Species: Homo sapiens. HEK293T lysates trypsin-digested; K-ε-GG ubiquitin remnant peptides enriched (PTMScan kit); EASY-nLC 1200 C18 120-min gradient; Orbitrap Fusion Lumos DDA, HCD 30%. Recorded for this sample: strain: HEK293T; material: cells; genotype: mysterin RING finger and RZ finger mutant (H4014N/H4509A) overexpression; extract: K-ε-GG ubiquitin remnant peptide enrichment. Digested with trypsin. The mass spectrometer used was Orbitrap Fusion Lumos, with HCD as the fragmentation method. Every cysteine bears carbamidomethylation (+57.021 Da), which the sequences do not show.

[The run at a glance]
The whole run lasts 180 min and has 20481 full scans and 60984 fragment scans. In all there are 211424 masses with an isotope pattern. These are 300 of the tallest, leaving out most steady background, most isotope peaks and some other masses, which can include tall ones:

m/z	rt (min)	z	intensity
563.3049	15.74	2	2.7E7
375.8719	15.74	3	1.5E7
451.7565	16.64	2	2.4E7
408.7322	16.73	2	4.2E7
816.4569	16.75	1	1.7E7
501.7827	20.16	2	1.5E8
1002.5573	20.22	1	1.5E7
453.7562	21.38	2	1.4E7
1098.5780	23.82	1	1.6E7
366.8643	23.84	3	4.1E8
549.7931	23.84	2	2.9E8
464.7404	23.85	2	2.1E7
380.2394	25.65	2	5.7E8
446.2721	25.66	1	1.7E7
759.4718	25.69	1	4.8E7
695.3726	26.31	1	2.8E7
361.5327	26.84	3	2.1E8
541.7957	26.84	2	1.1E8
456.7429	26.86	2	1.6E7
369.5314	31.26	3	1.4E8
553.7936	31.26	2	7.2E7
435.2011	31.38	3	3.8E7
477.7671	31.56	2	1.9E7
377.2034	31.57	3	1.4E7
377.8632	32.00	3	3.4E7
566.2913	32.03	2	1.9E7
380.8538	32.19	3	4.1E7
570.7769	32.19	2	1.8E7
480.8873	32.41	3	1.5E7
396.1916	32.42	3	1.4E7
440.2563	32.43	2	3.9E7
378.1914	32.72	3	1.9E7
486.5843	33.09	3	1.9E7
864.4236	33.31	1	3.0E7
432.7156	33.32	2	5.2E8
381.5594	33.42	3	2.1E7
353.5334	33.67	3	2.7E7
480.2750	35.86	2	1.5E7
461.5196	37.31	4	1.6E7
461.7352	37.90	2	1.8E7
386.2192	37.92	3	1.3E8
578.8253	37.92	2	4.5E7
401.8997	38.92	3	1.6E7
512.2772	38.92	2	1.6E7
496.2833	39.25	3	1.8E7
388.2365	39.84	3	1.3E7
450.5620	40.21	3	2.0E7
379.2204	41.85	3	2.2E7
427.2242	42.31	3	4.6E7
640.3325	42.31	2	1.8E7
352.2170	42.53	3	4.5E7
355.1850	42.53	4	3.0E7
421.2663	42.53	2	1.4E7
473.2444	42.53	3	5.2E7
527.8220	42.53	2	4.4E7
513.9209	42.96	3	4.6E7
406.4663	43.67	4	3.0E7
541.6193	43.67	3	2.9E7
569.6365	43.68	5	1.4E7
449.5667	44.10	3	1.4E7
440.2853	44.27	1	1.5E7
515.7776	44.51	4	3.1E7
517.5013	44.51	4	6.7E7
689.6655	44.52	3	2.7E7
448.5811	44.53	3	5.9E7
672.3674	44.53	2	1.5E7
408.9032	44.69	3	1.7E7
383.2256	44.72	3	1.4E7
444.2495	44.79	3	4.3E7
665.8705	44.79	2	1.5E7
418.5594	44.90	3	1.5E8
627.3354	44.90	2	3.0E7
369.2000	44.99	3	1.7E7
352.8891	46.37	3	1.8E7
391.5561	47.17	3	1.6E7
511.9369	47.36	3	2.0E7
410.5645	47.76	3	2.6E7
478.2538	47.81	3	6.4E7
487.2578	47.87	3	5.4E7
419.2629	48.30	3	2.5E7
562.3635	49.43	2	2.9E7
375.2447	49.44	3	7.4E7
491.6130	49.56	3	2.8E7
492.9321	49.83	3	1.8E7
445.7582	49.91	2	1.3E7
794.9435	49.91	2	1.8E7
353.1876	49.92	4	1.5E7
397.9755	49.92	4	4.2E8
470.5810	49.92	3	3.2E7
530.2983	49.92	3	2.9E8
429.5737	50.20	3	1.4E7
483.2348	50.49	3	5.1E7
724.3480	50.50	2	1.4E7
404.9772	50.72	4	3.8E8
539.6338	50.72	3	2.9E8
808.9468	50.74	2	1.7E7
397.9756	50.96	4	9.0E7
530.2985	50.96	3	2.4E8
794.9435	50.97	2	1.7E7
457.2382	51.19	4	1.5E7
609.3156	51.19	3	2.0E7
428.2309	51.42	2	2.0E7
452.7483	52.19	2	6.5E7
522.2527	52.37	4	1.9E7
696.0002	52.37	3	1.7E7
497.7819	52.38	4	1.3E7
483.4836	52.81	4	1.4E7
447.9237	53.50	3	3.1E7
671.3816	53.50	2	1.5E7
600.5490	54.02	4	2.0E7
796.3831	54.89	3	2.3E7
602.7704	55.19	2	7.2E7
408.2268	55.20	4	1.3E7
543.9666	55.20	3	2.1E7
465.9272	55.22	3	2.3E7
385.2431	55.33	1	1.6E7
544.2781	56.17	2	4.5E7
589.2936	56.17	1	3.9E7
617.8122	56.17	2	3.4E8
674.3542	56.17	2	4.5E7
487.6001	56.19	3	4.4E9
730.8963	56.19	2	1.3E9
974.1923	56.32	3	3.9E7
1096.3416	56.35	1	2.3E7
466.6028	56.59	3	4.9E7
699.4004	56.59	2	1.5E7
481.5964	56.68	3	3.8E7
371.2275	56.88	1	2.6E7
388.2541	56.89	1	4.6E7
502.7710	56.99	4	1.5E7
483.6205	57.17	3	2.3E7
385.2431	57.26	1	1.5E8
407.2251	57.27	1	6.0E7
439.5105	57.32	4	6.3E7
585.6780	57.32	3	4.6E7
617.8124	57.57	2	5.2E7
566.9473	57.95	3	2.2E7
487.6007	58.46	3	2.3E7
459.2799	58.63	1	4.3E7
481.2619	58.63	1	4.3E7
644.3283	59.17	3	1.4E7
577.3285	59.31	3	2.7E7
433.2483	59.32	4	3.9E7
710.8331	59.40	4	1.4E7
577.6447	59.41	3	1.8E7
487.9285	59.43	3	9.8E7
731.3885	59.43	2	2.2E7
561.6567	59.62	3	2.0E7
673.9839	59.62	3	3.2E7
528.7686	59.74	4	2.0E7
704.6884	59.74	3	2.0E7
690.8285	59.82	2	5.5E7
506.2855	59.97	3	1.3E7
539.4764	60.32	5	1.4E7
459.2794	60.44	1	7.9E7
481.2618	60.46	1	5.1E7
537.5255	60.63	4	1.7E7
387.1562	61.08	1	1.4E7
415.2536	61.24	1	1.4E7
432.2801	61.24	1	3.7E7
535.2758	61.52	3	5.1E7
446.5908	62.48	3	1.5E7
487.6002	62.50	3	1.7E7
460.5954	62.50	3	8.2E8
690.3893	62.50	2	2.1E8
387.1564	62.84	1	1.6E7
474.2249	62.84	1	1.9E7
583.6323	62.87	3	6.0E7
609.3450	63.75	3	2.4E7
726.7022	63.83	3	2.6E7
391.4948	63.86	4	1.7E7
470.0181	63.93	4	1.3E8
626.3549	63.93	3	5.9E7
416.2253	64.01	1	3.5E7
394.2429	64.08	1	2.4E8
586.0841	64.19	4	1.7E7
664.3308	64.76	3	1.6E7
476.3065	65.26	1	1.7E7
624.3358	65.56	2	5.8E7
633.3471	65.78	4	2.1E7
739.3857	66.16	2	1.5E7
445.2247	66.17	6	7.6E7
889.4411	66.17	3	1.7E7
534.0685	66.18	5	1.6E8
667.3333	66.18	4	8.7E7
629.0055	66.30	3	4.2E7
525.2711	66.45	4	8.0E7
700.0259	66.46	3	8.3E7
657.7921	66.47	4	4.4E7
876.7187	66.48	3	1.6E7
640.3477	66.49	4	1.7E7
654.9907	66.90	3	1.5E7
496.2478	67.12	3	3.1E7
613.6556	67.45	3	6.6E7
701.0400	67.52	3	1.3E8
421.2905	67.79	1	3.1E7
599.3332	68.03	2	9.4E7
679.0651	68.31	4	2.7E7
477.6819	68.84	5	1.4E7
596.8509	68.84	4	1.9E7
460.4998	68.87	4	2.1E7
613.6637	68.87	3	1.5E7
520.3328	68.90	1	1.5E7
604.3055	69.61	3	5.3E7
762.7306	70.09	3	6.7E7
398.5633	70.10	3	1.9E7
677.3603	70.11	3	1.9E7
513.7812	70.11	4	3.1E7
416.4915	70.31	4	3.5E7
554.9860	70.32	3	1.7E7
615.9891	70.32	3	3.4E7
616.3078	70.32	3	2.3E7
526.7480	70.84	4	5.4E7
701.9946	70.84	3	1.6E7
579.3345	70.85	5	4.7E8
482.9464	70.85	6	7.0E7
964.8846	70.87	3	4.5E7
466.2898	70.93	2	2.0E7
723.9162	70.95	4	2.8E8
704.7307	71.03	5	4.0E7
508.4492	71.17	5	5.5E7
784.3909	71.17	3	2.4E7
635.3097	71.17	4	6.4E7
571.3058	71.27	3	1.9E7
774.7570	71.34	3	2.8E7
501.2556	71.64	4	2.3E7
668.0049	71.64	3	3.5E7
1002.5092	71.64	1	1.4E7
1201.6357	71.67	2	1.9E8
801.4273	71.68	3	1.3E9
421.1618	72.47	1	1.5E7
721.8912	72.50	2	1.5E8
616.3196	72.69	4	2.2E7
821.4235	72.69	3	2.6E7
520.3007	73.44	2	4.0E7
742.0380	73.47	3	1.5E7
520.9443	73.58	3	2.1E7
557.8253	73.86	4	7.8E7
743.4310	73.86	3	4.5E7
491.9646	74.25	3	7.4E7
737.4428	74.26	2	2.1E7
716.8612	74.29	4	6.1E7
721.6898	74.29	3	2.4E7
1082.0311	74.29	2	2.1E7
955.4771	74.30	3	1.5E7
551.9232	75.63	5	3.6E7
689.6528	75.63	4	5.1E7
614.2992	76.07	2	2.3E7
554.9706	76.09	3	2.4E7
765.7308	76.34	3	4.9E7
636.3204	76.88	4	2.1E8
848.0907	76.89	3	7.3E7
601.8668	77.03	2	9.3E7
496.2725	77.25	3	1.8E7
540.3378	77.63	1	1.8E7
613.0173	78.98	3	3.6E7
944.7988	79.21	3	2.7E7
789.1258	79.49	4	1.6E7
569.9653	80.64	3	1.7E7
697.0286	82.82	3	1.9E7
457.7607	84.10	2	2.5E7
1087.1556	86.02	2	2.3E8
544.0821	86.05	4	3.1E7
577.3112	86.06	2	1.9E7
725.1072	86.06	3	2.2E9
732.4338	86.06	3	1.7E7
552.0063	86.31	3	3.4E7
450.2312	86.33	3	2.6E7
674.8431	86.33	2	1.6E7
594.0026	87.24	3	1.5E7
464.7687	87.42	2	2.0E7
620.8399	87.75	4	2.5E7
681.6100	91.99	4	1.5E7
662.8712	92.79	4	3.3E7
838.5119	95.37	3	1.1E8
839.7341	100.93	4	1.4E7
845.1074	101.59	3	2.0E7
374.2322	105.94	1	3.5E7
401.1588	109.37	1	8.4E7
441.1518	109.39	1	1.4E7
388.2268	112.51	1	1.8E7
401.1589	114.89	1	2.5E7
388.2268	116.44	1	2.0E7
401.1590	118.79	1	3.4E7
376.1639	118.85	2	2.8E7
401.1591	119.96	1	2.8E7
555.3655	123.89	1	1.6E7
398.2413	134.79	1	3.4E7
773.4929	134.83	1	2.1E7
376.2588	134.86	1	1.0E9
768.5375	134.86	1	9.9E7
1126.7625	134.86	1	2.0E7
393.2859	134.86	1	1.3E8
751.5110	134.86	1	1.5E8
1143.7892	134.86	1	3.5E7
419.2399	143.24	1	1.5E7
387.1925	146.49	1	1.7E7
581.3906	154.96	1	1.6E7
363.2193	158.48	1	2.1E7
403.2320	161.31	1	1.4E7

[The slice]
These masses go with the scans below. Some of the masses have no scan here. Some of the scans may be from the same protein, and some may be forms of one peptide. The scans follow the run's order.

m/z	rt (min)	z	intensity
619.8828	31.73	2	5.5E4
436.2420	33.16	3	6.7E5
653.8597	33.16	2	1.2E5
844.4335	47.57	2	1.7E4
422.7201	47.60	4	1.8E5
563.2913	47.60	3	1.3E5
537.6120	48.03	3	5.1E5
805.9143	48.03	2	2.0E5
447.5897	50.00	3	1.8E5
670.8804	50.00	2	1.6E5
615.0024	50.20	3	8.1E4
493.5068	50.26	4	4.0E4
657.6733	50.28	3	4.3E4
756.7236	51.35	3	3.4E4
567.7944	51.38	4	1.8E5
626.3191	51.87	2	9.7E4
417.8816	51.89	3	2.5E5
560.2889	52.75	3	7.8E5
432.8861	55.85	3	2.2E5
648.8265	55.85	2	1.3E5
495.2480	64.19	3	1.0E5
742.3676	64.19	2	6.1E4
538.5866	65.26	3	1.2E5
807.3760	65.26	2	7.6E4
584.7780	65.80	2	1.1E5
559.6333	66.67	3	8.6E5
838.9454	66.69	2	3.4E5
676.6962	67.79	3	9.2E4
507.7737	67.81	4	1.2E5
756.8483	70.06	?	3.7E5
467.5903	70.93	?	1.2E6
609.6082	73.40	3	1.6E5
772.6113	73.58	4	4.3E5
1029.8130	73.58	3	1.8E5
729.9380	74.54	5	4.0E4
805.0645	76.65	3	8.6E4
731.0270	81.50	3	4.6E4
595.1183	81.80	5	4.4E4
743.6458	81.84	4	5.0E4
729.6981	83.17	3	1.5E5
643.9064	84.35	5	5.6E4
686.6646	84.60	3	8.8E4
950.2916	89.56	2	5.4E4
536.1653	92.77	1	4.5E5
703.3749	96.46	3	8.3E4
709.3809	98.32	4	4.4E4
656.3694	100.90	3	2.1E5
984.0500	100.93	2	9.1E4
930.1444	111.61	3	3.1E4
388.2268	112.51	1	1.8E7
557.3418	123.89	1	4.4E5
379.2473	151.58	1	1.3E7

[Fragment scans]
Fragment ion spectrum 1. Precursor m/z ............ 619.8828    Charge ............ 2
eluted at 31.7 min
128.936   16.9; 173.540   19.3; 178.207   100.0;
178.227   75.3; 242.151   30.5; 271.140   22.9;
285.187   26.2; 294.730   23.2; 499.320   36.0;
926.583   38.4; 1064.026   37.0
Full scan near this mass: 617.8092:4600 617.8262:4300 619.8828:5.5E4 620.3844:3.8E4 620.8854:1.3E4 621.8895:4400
ID: AAVAGKK[GG]PVVGK
ID confidence: 40%
Next best: AAVAGK[GG]KPVVGK, 40%; AAVAGKKPVVGK[GG], 5%
Same sequence; the site is what is uncertain.
Ion assignments (first sequence):
m/z 242.151: b3
m/z 499.320: y5
m/z 926.583: y8

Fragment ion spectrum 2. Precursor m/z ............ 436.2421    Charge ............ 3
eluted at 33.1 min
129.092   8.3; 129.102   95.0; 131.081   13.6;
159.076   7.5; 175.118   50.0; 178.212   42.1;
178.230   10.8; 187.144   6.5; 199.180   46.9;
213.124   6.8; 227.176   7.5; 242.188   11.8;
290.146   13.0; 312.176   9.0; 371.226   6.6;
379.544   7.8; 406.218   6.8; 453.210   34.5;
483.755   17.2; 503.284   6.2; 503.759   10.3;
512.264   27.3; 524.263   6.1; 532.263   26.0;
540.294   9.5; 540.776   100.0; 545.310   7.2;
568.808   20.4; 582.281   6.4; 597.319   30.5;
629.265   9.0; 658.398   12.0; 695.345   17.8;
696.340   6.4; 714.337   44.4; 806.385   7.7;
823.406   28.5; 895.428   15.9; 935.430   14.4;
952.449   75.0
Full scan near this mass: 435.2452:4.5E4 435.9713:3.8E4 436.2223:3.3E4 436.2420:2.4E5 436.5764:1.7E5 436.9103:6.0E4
ID: LLKEQK[GG]YDR
ID confidence: 99%
Ion assignments:
m/z 175.118: y1
m/z 199.180: a2
m/z 227.176: b2
m/z 242.188: int. LK
m/z 290.146: y2
m/z 453.210: y3
m/z 532.263: y7-17^2
m/z 540.776: y7^2
m/z 597.319: y8^2
m/z 695.345: y4
m/z 806.385: y5-17
m/z 823.406: y5
m/z 935.430: y6-17
m/z 952.449: y6

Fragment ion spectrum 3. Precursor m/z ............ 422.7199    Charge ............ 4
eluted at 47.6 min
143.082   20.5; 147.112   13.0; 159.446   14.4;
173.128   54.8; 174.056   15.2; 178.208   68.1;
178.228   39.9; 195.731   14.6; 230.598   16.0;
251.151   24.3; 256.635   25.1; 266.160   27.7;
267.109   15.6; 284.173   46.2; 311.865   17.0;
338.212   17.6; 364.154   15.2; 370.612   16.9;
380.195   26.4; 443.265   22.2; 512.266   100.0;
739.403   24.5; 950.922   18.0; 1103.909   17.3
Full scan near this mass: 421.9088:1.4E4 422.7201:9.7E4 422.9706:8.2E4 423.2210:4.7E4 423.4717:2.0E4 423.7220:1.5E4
ID: AASLK[GG]SNYNLPMHK
ID confidence: 90%
Ion assignments:
m/z 143.082: b2
m/z 147.112: y1
m/z 256.635: y4^2
m/z 266.160: y2-18
m/z 284.173: y2
m/z 443.265: int. SLK[GG]
m/z 512.266: y4
m/z 739.403: y6

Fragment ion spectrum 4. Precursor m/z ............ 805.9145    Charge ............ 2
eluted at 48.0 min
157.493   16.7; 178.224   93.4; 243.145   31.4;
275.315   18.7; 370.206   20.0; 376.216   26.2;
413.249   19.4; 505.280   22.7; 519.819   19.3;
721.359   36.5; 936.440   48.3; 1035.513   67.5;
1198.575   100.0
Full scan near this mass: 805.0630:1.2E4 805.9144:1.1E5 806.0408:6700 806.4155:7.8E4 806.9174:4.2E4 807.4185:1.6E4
ID: AVK[GG]YVECSALTQK
ID confidence: 90%
Ion assignments:
m/z 376.216: y3
m/z 413.249: b3
m/z 936.440: y8
m/z 1035.513: y9
m/z 1198.575: y10

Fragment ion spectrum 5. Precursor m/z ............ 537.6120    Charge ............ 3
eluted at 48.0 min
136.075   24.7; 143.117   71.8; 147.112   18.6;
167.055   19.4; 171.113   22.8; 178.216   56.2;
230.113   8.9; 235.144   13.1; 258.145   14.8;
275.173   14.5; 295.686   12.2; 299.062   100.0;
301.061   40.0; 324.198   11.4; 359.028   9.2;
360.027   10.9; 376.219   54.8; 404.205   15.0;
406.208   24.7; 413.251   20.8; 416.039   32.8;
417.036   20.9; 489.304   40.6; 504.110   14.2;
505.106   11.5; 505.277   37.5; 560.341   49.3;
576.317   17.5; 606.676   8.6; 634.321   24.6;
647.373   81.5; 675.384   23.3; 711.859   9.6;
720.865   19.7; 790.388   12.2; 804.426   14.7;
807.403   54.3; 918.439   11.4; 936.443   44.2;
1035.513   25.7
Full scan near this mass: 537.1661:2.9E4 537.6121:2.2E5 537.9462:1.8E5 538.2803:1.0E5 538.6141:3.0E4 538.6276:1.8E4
The same neutral mass as scan 4, at another charge and at about the same time. The peaks in common include scan 4's b3, y3, y8 and y9.
ID: AVK[GG]YVECSALTQK
ID confidence: 99%
Ion assignments:
m/z 136.075: imm Y
m/z 143.117: a2
m/z 147.112: y1
m/z 171.113: b2
m/z 230.113: int. TQ
m/z 258.145: y2-17
m/z 275.173: y2
m/z 376.219: y3
m/z 404.205: y7^2
m/z 406.208: int. K[GG]Y
m/z 413.251: b3
m/z 489.304: y4
m/z 505.277: int. VK[GG]Y
m/z 560.341: y5
m/z 576.317: b4
m/z 634.321: int. K[GG]YVE
m/z 647.373: y6
m/z 675.384: b5
m/z 711.859: y11-18^2
m/z 720.865: y11^2
m/z 804.426: b6
m/z 807.403: y7
m/z 918.439: y8-18
m/z 936.443: y8
m/z 1035.513: y9

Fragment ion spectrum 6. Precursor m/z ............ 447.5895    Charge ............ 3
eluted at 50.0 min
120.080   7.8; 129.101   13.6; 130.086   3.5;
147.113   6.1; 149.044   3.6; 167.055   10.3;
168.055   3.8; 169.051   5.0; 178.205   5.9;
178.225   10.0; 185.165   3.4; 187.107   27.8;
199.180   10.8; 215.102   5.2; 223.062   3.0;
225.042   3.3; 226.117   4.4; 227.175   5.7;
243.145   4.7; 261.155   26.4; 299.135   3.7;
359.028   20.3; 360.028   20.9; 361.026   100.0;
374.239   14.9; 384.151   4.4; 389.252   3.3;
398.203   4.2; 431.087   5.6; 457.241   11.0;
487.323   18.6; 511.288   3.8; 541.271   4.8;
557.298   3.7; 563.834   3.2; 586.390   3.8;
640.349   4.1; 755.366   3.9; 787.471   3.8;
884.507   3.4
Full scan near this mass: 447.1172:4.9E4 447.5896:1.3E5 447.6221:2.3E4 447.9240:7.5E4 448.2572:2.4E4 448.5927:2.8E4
ID: DVK[GG]PSNVLINK
ID confidence: 99%
Ion assignments:
m/z 129.101: y1-18
m/z 130.086: y1-17
m/z 147.113: y1
m/z 187.107: a2
m/z 215.102: b2
m/z 243.145: y2-18
m/z 261.155: y2
m/z 299.135: int. PSN
m/z 374.239: y3
m/z 398.203: int. PSNV
m/z 457.241: b3
m/z 487.323: y4
m/z 511.288: int. PSNVL
m/z 541.271: int. K[GG]PSN
m/z 563.834: y9^2
m/z 586.390: y5
m/z 755.366: b6
m/z 787.471: y7

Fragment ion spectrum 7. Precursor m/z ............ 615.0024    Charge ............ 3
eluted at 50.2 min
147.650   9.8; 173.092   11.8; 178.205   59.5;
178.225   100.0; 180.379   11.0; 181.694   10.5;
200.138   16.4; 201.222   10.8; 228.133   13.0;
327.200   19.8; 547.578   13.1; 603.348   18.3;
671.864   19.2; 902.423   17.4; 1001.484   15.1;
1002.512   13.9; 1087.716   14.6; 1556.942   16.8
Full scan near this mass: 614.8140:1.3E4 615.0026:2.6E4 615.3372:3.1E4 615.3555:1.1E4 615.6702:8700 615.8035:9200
ID: TANTLPSK[GG]EAITVQQK
ID confidence: 60%
Ion assignments:
m/z 173.092: b2
m/z 603.348: y5
m/z 671.864: y11^2

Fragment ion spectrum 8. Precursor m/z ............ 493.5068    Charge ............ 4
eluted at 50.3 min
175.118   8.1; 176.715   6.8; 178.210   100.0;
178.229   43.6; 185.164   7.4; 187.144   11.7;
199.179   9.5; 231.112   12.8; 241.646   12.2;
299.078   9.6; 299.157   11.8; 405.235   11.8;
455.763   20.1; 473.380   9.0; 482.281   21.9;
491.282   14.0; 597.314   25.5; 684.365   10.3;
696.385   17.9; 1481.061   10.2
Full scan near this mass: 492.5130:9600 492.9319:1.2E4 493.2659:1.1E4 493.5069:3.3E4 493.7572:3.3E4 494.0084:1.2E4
ID: EFTQQNK[GG]ATLVDHGIR
ID confidence: 90%
Ion assignments:
m/z 175.118: y1
m/z 241.646: y4^2
m/z 299.157: y5^2
m/z 405.235: y7^2
m/z 455.763: y8^2
m/z 482.281: y4
m/z 491.282: y9^2
m/z 597.314: y5
m/z 696.385: y6

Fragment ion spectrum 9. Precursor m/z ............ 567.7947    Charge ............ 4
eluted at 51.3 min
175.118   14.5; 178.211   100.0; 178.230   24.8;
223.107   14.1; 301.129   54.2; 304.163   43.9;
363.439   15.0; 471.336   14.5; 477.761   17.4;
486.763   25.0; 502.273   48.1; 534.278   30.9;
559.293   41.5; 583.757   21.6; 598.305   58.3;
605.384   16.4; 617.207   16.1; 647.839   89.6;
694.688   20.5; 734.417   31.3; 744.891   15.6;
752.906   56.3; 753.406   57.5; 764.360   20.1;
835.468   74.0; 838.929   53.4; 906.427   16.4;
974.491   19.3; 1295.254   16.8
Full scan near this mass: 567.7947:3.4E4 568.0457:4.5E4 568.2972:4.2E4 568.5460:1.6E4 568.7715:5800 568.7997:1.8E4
ID: VSYK[GG]GDPIVQHRPMLEER
ID confidence: 90%
Ion assignments:
m/z 175.118: y1
m/z 304.163: y2
m/z 502.273: y12^3
m/z 534.278: y8^2
m/z 598.305: y9^2
m/z 647.839: y10^2
m/z 694.688: y16^3
m/z 752.906: y12^2
m/z 753.406: y12^2 iso1
m/z 764.360: b6
m/z 838.929: y14^2
m/z 974.491: b8

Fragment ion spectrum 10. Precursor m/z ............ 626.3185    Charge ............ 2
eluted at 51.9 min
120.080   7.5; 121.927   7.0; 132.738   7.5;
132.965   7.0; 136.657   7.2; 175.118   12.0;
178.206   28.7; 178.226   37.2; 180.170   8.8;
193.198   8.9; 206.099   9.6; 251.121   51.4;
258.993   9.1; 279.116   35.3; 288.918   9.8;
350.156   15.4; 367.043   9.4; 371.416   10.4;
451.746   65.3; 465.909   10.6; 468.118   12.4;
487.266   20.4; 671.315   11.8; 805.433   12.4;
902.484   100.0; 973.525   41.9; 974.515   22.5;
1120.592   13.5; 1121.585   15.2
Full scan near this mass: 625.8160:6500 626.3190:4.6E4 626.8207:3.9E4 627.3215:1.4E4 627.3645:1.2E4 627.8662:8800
ID: MFAPTK[GG]TWR
ID confidence: 99%
Ion assignments:
m/z 120.080: imm F
m/z 175.118: y1
m/z 251.121: a2
m/z 279.116: b2
m/z 350.156: b3
m/z 451.746: y6^2
m/z 487.266: y7^2
m/z 805.433: y5
m/z 902.484: y6
m/z 973.525: y7
m/z 1120.592: y8

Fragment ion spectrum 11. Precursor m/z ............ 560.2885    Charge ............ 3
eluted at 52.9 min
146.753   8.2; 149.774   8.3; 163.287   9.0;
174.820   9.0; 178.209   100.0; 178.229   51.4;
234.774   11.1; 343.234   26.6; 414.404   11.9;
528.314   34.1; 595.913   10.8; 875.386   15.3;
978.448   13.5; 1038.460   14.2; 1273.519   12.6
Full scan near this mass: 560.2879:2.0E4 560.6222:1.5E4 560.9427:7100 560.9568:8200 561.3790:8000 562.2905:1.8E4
ID: MK[GG]ETAEAYLGQPVK
ID confidence: 90%
Ion assignments:
m/z 343.234: y3
m/z 528.314: y5
m/z 875.386: b7
m/z 1038.460: b8

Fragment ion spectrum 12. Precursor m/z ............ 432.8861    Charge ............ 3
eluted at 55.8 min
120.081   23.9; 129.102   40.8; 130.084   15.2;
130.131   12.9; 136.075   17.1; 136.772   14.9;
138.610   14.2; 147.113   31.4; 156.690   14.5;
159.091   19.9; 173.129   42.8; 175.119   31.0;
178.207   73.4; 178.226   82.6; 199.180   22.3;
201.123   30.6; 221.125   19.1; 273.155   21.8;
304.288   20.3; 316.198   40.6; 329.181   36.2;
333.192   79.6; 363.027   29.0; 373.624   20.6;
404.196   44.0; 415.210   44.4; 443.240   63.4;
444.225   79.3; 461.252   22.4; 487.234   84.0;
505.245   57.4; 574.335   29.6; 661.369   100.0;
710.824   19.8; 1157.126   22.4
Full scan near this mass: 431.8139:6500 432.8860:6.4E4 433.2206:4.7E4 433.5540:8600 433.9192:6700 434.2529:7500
ID: KGSMTMSIQWK
ID confidence: 99%
Ion assignments:
m/z 129.102: y1-18
m/z 130.084: y1-17
m/z 147.113: y1
m/z 159.091: imm W
m/z 173.129: int. SI-28
m/z 201.123: int. SI
m/z 273.155: b3
m/z 329.181: int. SIQ
m/z 333.192: y2
m/z 404.196: b4
m/z 443.240: y3-18
m/z 444.225: y3-17
m/z 461.252: y3
m/z 487.234: b5-18
m/z 505.245: b5
m/z 574.335: y4
m/z 661.369: y5

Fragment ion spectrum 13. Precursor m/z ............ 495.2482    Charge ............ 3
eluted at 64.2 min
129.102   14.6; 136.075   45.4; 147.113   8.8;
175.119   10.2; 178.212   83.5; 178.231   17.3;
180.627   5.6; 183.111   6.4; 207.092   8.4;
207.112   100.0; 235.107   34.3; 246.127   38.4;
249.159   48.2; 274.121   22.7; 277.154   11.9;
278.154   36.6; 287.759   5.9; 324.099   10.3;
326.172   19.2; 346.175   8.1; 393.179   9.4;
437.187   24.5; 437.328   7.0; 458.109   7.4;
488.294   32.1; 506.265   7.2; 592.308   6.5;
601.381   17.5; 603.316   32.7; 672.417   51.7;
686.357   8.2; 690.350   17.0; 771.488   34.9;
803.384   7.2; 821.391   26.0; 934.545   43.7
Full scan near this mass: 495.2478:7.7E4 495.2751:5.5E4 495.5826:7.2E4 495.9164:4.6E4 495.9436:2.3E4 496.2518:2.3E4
ID: SFVSK[GG]MSPLDMK
ID confidence: 99%
Ion assignments:
m/z 129.102: y1-18
m/z 147.113: y1
m/z 207.112: a2
m/z 235.107: b2
m/z 278.154: y2
m/z 326.172: int. PLD
m/z 393.179: y3
m/z 506.265: y4
m/z 603.316: y5
m/z 690.350: y6
m/z 803.384: y7-18
m/z 821.391: y7
Apparently also in the isolation window: LYCIYVAIGQKR [z=3] - y1 175.119, b2 277.154, b3 437.187, y4 488.294, y5 601.381, y6 672.417, y7 771.488, y8 934.545

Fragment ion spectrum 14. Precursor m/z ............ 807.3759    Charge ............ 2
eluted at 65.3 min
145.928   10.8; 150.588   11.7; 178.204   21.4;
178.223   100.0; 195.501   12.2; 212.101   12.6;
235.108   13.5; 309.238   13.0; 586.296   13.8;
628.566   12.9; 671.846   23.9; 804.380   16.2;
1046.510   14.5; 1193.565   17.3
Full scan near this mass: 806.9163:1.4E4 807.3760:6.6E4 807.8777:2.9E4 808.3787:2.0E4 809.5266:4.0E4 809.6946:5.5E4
ID: DFSAFK[GG]DADNELK
ID confidence: 90%
Ion assignments:
m/z 235.108: a2
m/z 804.380: y7
m/z 1046.510: y8
m/z 1193.565: y9

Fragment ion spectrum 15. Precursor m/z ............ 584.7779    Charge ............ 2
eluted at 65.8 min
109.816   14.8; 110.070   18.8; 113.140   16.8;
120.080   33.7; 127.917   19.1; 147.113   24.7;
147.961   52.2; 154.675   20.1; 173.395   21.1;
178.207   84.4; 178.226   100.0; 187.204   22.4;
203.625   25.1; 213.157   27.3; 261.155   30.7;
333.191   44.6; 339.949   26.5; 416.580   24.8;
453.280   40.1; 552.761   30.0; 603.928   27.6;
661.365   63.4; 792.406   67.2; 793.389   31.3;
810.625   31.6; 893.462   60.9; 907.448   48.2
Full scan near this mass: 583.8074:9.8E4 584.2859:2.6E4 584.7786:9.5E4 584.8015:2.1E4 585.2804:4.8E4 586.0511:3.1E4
Relative to scan 12, this peptide measures about 128.10 Da lighter. Recurring here: that scan's y1, y2 and y5.
ID: GSMTMSIQWK
ID confidence: 95%
Ion assignments:
m/z 147.113: y1
m/z 333.191: y2
m/z 661.365: y5
m/z 792.406: y6
m/z 893.462: y7

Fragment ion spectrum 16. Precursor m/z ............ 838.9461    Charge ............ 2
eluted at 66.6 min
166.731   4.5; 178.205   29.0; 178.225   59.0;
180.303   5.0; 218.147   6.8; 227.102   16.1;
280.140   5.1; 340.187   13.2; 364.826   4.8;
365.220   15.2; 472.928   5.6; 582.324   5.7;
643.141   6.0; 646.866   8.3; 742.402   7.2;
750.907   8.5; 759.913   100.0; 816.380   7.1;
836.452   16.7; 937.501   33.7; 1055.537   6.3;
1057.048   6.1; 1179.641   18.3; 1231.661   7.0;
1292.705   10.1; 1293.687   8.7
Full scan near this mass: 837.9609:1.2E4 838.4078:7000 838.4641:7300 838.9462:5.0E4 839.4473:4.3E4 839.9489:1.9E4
ID: SAPELK[GG]TGISDVFAK
ID confidence: 99%
Ion assignments:
m/z 218.147: y2
m/z 227.102: int. PE
m/z 340.187: int. PEL
m/z 365.220: y3
m/z 582.324: int. PELK[GG]
m/z 646.866: y11^2
m/z 750.907: y13-18^2
m/z 759.913: y13^2
m/z 836.452: y8
m/z 937.501: y9
m/z 1179.641: y10

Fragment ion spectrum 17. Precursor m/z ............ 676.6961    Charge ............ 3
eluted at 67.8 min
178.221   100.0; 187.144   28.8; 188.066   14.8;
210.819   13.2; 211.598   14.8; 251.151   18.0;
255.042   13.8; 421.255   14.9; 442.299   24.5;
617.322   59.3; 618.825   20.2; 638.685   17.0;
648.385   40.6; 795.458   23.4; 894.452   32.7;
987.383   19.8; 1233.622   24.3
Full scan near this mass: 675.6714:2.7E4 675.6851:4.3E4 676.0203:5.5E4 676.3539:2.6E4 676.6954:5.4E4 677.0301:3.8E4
ID: HLAVLNFPK[GG]YCEPVVK
ID confidence: 90%
Ion assignments:
m/z 251.151: b2
m/z 421.255: b4
m/z 442.299: y4
m/z 617.322: y9^2
m/z 648.385: b6
m/z 795.458: b7
m/z 894.452: y7
m/z 1233.622: y9

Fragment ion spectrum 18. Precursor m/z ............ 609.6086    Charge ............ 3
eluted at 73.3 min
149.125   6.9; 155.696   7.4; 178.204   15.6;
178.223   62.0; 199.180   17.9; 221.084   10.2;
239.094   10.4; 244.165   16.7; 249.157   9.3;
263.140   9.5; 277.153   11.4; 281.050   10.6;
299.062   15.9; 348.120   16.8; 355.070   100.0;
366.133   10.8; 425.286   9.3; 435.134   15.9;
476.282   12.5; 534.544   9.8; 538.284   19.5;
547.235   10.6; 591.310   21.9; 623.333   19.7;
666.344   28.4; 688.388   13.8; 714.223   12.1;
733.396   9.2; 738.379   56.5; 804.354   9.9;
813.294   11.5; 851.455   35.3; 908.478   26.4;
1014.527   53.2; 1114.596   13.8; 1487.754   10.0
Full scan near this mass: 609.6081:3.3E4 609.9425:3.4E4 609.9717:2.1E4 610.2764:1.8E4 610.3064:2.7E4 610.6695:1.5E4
ID: GCDSYMVYLFDK[GG]SK
ID confidence: 75%
Next best: GCDSYMVYLFDKSK[GG], 15%
Same sequence; the site is what is uncertain.
Ion assignments (first sequence):
m/z 348.120: int. DSY-18
m/z 366.133: int. DSY
m/z 476.282: y3
m/z 591.310: y4
m/z 714.223: b6
m/z 738.379: y5
m/z 813.294: b7
m/z 1014.527: y7

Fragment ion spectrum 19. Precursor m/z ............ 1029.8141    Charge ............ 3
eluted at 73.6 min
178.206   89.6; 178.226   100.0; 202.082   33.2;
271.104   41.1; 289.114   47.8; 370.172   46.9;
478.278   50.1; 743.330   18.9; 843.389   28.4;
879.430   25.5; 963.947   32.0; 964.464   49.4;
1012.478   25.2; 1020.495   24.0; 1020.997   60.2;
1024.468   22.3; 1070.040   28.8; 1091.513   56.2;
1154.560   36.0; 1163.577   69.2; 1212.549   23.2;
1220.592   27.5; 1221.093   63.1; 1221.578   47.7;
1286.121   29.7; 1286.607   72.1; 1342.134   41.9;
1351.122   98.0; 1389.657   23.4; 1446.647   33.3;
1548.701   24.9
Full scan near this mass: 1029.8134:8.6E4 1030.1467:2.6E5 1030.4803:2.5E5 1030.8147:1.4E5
ID: SNSVEMDWVLK[GG]HTGPNSPDTANDGFVR
ID confidence: 90%
Ion assignments:
m/z 202.082: b2
m/z 271.104: b3-18
m/z 289.114: b3
m/z 370.172: b4-18
m/z 478.278: y4
m/z 879.430: y8
m/z 963.947: y17^2
m/z 1020.495: y18^2
m/z 1070.040: y19^2
m/z 1091.513: y10
m/z 1154.560: y20-17^2
m/z 1220.592: y21^2
m/z 1221.093: y21^2 iso1
m/z 1286.121: y22^2
m/z 1342.134: y23-17^2
m/z 1389.657: y13
m/z 1446.647: y14

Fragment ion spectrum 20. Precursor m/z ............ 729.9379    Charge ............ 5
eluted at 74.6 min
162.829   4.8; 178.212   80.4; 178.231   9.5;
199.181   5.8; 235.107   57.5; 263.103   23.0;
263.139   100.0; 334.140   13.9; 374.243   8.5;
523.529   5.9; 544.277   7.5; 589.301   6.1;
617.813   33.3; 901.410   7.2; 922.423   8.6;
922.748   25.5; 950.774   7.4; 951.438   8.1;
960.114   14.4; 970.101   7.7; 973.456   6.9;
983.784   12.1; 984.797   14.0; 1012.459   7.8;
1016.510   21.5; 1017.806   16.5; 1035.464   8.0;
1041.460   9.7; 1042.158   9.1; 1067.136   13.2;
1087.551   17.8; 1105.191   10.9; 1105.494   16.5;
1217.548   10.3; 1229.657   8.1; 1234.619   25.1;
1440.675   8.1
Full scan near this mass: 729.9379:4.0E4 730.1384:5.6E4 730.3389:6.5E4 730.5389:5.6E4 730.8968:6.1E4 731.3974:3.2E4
ID: not identified

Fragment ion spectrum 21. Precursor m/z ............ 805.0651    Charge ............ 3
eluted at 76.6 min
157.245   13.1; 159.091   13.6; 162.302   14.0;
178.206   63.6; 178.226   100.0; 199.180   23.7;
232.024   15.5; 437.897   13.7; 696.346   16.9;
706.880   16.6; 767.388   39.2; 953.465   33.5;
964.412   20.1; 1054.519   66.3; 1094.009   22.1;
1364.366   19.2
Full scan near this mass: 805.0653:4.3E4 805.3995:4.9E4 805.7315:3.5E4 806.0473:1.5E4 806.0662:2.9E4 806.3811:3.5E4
ID: LLGPGVNYSGCQITWAK[GG]FCK
ID confidence: 85%
Ion assignments:
m/z 159.091: imm W
m/z 199.180: a2
m/z 696.346: y4
m/z 767.388: y5
m/z 953.465: y6
m/z 1054.519: y7
m/z 1094.009: y18^2

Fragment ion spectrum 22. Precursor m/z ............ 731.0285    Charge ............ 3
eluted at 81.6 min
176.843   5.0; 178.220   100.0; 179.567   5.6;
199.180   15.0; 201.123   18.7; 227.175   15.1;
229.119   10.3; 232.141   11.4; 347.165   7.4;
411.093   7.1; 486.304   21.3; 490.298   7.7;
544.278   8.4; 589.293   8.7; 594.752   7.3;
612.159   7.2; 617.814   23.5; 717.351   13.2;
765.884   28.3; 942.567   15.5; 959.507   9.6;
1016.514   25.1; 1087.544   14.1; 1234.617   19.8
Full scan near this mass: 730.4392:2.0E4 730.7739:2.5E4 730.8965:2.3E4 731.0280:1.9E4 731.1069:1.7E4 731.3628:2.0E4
ID: DLAFVDPDDCTPLK[GG]TITR
ID confidence: 90%
Ion assignments:
m/z 201.123: a2
m/z 229.119: b2
m/z 490.298: y4
m/z 717.351: y11^2
m/z 765.884: y12^2
m/z 942.567: y7

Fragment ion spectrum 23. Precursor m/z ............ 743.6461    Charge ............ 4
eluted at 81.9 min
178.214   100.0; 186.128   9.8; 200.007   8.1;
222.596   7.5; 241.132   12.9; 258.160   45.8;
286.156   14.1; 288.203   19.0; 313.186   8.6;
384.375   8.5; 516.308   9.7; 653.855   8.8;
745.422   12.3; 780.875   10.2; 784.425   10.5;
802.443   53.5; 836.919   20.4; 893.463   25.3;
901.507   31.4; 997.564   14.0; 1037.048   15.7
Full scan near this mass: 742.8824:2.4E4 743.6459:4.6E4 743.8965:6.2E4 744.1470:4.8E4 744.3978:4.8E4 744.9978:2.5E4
ID: WVPEITHHCPK[GG]TPFLLVGTQIDLR
ID confidence: 90%
Ion assignments:
m/z 258.160: a2
m/z 286.156: b2
m/z 288.203: y2
m/z 516.308: y4
m/z 745.422: y6
m/z 784.425: y7-18
m/z 802.443: y7
m/z 901.507: y8
m/z 997.564: y9-17

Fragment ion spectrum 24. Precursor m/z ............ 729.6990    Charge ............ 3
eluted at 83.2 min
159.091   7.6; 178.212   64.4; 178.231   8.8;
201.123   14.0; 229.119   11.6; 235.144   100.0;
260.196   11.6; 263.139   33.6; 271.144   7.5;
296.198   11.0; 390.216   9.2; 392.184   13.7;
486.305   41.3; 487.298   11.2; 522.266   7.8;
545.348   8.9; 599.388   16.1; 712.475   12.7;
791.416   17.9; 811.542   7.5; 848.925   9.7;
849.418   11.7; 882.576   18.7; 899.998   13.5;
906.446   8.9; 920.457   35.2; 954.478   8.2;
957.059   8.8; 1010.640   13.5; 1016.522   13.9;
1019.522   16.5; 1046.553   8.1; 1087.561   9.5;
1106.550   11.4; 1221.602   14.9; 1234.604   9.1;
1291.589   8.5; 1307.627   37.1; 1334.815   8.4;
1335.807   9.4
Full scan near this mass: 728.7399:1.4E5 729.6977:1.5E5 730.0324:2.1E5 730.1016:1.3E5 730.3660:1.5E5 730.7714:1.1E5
ID: YVEVFK[GG]SNSVEMDWVLK
ID confidence: 99%
Ion assignments:
m/z 159.091: imm W
m/z 201.123: int. VE-28
m/z 229.119: int. VE
m/z 235.144: a2
m/z 260.196: y2
m/z 263.139: b2
m/z 390.216: int. FK[GG]
m/z 392.184: b3
m/z 545.348: y4
m/z 791.416: y6
m/z 848.925: y13^2
m/z 920.457: y7
m/z 954.478: y15-17^2
m/z 1019.522: y8
m/z 1106.550: y9
m/z 1307.627: y11

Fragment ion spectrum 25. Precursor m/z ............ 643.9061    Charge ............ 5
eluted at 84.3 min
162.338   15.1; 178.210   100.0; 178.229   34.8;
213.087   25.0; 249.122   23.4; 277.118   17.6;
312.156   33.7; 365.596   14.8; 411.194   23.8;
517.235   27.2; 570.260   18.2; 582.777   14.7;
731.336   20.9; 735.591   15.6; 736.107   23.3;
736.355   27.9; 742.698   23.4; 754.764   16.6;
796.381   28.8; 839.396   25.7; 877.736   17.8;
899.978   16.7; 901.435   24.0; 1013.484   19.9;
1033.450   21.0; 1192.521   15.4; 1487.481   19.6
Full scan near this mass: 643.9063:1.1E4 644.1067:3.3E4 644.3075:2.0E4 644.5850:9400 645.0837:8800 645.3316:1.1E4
ID: EFPDVLECTVSHAVEK[GG]INPDEREEMK
ID confidence: 60%
Ion assignments:
m/z 249.122: a2
m/z 277.118: b2
m/z 312.156: int. PDV
m/z 411.194: y6^2
m/z 517.235: y8^2
m/z 570.260: b5-18
m/z 742.698: y18^3
m/z 901.435: y14^2
m/z 1013.484: y16^2

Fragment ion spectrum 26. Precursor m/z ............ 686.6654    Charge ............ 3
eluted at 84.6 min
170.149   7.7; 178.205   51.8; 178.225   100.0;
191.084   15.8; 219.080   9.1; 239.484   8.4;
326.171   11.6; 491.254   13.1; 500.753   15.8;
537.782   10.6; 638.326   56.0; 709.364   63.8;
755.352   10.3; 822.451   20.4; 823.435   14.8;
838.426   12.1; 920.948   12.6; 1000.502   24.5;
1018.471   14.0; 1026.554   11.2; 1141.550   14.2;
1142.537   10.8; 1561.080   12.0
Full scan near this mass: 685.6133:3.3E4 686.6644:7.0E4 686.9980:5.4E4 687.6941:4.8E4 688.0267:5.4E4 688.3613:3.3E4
ID: MSPLDMK[GG]DGFLAFQTSR
ID confidence: 90%
Ion assignments:
m/z 191.084: a2
m/z 219.080: b2
m/z 326.171: int. PLD
m/z 491.254: y4
m/z 638.326: y5
m/z 709.364: y6
m/z 822.451: y7
m/z 1026.554: y9
m/z 1141.550: y10

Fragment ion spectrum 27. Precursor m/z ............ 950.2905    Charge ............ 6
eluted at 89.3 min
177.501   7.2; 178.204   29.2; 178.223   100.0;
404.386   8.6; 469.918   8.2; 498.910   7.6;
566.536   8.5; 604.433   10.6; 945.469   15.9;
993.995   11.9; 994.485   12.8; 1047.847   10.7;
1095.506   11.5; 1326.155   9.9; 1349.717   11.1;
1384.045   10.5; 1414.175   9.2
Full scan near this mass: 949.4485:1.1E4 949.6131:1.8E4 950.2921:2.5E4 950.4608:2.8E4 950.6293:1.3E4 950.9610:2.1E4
ID: no peptide assigned

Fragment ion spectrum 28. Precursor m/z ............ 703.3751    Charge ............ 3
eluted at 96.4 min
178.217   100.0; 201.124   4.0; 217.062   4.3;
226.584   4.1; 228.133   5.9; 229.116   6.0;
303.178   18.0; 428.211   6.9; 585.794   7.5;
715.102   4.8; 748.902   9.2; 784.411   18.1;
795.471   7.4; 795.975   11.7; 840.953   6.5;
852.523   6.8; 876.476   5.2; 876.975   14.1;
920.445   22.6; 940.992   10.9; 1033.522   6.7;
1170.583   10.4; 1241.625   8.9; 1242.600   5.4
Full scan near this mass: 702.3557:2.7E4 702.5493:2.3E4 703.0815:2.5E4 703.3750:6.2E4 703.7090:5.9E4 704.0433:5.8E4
ID: GAVEALAAALAHISGATSVDQR
ID confidence: 90%
Ion assignments:
m/z 201.124: int. IS
m/z 228.133: b3
m/z 229.116: int. VE
m/z 303.178: y2
m/z 428.211: b5
m/z 585.794: y11^2
m/z 748.902: y15^2
m/z 784.411: y16^2
m/z 840.953: y17^2
m/z 876.476: y18^2
m/z 920.445: y9
m/z 940.992: y19^2
m/z 1033.522: y10
m/z 1170.583: y11
m/z 1241.625: y12

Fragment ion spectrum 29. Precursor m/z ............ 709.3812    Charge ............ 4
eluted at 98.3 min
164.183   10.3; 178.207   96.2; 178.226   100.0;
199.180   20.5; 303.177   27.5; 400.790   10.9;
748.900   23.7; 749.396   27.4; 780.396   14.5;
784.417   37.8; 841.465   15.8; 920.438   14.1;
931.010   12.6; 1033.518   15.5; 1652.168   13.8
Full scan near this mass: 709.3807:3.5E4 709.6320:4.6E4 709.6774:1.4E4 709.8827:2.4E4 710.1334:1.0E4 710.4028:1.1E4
Against scan 28, the neutral mass is about 726.39 Da heavier. Recurring here: scan 28's y2, y9, y10 and y15^2.
ID: LIEEK[GG]GAVEALAAALAHISGATSVDQR
ID confidence: 60%
Ion assignments:
m/z 199.180: a2
m/z 303.177: y2
m/z 748.900: y15^2
m/z 749.396: y15^2 iso1
m/z 784.417: b6
m/z 920.438: y9
m/z 1033.518: y10

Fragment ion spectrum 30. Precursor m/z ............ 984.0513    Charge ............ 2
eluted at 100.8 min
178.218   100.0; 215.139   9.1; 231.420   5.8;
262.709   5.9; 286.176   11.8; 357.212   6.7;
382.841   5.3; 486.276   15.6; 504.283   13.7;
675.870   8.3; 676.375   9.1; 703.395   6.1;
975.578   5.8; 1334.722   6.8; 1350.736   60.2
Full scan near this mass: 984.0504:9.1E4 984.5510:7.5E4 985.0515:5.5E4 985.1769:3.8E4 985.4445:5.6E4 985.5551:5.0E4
ID: TLAFAIPMIHAVLQWQK
ID confidence: 90%
Ion assignments:
m/z 215.139: b2
m/z 286.176: b3
m/z 486.276: b5-18
m/z 504.283: b5
m/z 675.870: y11^2
m/z 676.375: y11^2 iso1
m/z 1350.736: y11

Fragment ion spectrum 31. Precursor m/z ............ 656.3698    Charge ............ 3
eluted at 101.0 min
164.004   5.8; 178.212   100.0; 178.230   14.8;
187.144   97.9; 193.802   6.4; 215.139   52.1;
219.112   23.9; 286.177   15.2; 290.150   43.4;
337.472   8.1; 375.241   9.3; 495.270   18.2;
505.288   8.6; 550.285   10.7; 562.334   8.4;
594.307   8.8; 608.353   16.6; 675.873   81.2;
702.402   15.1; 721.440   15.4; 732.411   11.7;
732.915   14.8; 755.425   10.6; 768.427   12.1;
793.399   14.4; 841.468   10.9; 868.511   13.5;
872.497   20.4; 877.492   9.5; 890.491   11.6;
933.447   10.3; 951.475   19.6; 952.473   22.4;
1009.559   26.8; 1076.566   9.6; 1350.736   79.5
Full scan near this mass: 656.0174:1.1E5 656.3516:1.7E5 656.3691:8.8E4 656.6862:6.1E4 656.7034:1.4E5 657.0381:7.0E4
The same neutral mass as scan 30, at another charge and at about the same time. Shared peaks include scan 30's b2, b3, y11 and y11^2.
ID: TLAFAIPMIHAVLQWQK
ID confidence: 90%
Ion assignments:
m/z 187.144: a2
m/z 215.139: b2
m/z 219.112: int. AF
m/z 286.177: b3
m/z 290.150: int. AFA
m/z 505.288: y8^2
m/z 550.285: int. PMIHA
m/z 675.873: y11^2
m/z 702.402: y5
m/z 732.411: y12^2
m/z 732.915: y12^2 iso1
m/z 841.468: y14^2
m/z 872.497: y7
m/z 1009.559: y8
m/z 1350.736: y11
Apparently also in the isolation window: LPFHLIFFGTAQNFWK [z=3] - b4 495.270, y4 594.307, b5 608.353, b6 721.440, y6 793.399, b7 868.511, y8 951.475

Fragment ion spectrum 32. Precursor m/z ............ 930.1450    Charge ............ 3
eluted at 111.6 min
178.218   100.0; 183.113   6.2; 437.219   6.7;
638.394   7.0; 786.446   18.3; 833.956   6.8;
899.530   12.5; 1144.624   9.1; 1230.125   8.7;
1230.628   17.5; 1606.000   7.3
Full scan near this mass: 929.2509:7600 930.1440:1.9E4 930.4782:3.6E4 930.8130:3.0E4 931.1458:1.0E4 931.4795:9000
ID: VTEPYNDLVK[GG]EELNMIQGALELR
ID confidence: 60%
Ion assignments:
m/z 183.113: b2-18
m/z 786.446: y7
m/z 899.530: y8
m/z 1144.624: y10
m/z 1230.125: y20^2
m/z 1230.628: y20^2 iso1

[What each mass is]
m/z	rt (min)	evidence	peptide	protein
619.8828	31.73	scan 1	AAVAGKK[GG]PVVGK (site uncertain)	RPL4
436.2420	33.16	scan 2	LLKEQK[GG]YDR	NAE1
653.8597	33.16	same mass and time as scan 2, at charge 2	LLKEQK[GG]YDR	NAE1
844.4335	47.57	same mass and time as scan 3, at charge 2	AASLK[GG]SNYNLPMHK	RPL4
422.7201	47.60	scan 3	AASLK[GG]SNYNLPMHK	RPL4
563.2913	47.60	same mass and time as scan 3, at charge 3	AASLK[GG]SNYNLPMHK	RPL4
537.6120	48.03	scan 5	AVK[GG]YVECSALTQK	CDC42
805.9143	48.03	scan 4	AVK[GG]YVECSALTQK	CDC42
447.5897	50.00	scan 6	DVK[GG]PSNVLINK	MAP2K3
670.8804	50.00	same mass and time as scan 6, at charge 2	DVK[GG]PSNVLINK	MAP2K3
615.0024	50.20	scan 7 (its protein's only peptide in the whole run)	TANTLPSK[GG]EAITVQQK (uncertain)	IRAK4, if the peptide is right (rests on one peptide)
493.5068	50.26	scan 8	EFTQQNK[GG]ATLVDHGIR	ACACA
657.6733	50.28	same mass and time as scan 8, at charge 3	EFTQQNK[GG]ATLVDHGIR	ACACA
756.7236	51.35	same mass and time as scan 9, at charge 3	VSYK[GG]GDPIVQHRPMLEER	STAT3
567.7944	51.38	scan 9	VSYK[GG]GDPIVQHRPMLEER	STAT3
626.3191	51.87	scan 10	MFAPTK[GG]TWR	RPL4
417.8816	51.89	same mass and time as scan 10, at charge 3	MFAPTK[GG]TWR	RPL4
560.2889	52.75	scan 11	MK[GG]ETAEAYLGQPVK	HSPA6 (or a close relative)
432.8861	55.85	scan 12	KGSMTMSIQWK	MTHFD1L
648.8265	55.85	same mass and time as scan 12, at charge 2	KGSMTMSIQWK	MTHFD1L
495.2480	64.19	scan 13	SFVSK[GG]MSPLDMK	TRAPPC1
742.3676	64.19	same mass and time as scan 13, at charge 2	SFVSK[GG]MSPLDMK	TRAPPC1
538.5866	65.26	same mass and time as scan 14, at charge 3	DFSAFK[GG]DADNELK	CNNM4
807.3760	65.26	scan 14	DFSAFK[GG]DADNELK	CNNM4
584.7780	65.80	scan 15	GSMTMSIQWK	MTHFD1L
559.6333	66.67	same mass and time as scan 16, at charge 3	SAPELK[GG]TGISDVFAK	NCL
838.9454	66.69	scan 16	SAPELK[GG]TGISDVFAK	NCL
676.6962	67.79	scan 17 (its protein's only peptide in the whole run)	HLAVLNFPK[GG]YCEPVVK	ORC5 (rests on one peptide)
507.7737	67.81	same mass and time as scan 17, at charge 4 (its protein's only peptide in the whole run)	HLAVLNFPK[GG]YCEPVVK	ORC5 (rests on one peptide)
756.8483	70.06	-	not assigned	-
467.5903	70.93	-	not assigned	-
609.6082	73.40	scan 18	GCDSYMVYLFDK[GG]SK (site uncertain)	CHUK
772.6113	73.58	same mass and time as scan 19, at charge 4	SNSVEMDWVLK[GG]HTGPNSPDTANDGFVR	HNRNPH2
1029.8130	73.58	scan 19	SNSVEMDWVLK[GG]HTGPNSPDTANDGFVR	HNRNPH2
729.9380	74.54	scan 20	not assigned	-
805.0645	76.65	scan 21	LLGPGVNYSGCQITWAK[GG]FCK	STAT3
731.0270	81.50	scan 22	DLAFVDPDDCTPLK[GG]TITR	CNNM4
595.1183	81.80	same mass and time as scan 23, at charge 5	WVPEITHHCPK[GG]TPFLLVGTQIDLR	CDC42
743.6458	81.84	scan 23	WVPEITHHCPK[GG]TPFLLVGTQIDLR	CDC42
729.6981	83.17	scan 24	YVEVFK[GG]SNSVEMDWVLK	HNRNPH2
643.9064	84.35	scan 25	EFPDVLECTVSHAVEK[GG]INPDEREEMK (uncertain)	GCLM, if the peptide is right
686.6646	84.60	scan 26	MSPLDMK[GG]DGFLAFQTSR	TRAPPC1
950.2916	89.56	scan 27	not assigned	-
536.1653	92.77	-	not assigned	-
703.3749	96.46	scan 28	GAVEALAAALAHISGATSVDQR	DDX21
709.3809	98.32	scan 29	LIEEK[GG]GAVEALAAALAHISGATSVDQR (uncertain)	DDX21, if the peptide is right
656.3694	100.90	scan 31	TLAFAIPMIHAVLQWQK	DDX24
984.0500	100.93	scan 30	TLAFAIPMIHAVLQWQK	DDX24
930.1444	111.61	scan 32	VTEPYNDLVK[GG]EELNMIQGALELR (uncertain)	CNNM4, if the peptide is right
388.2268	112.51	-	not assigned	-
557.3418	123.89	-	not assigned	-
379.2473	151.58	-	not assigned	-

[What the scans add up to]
- Scans 1, 3 and 10: 3 peptides of Large ribosomal subunit protein uL4 (RPL4, P36578). These scans cover residues 101-109, 270-283 and 369-380 of its 427 residues.
- Scans 4, 5 and 23: 2 peptides of Cell division control protein 42 homolog (CDC42, P60953). These scans cover residues 97-120 and 151-163 of its 191 residues.
- Scans 9 and 21: 2 peptides of Signal transducer and activator of transcription 3 (STAT3, P40763). These scans cover residues 291-308 and 532-551 of its 770 residues.
- Scans 12 and 15: 2 peptides of Monofunctional C1-tetrahydrofolate synthase, mitochondrial (MTHFD1L, Q6UB35). These scans cover residues 243-253 of its 978 residues.
- Scans 13 and 26: 2 peptides of Trafficking protein particle complex subunit 1 (TRAPPC1, Q9Y5R8). These scans cover residues 47-68 of its 145 residues.
- Scans 14 and 22: 2 peptides of Metal transporter CNNM4 (CNNM4, Q6P4Q7). These scans cover residues 426-443 and 531-543 of its 775 residues. Scan 32 may belong here too.
- Scans 19 and 24: 2 peptides of Heterogeneous nuclear ribonucleoprotein H2 (HNRNPH2, P55795). These scans cover residues 82-114 of its 449 residues.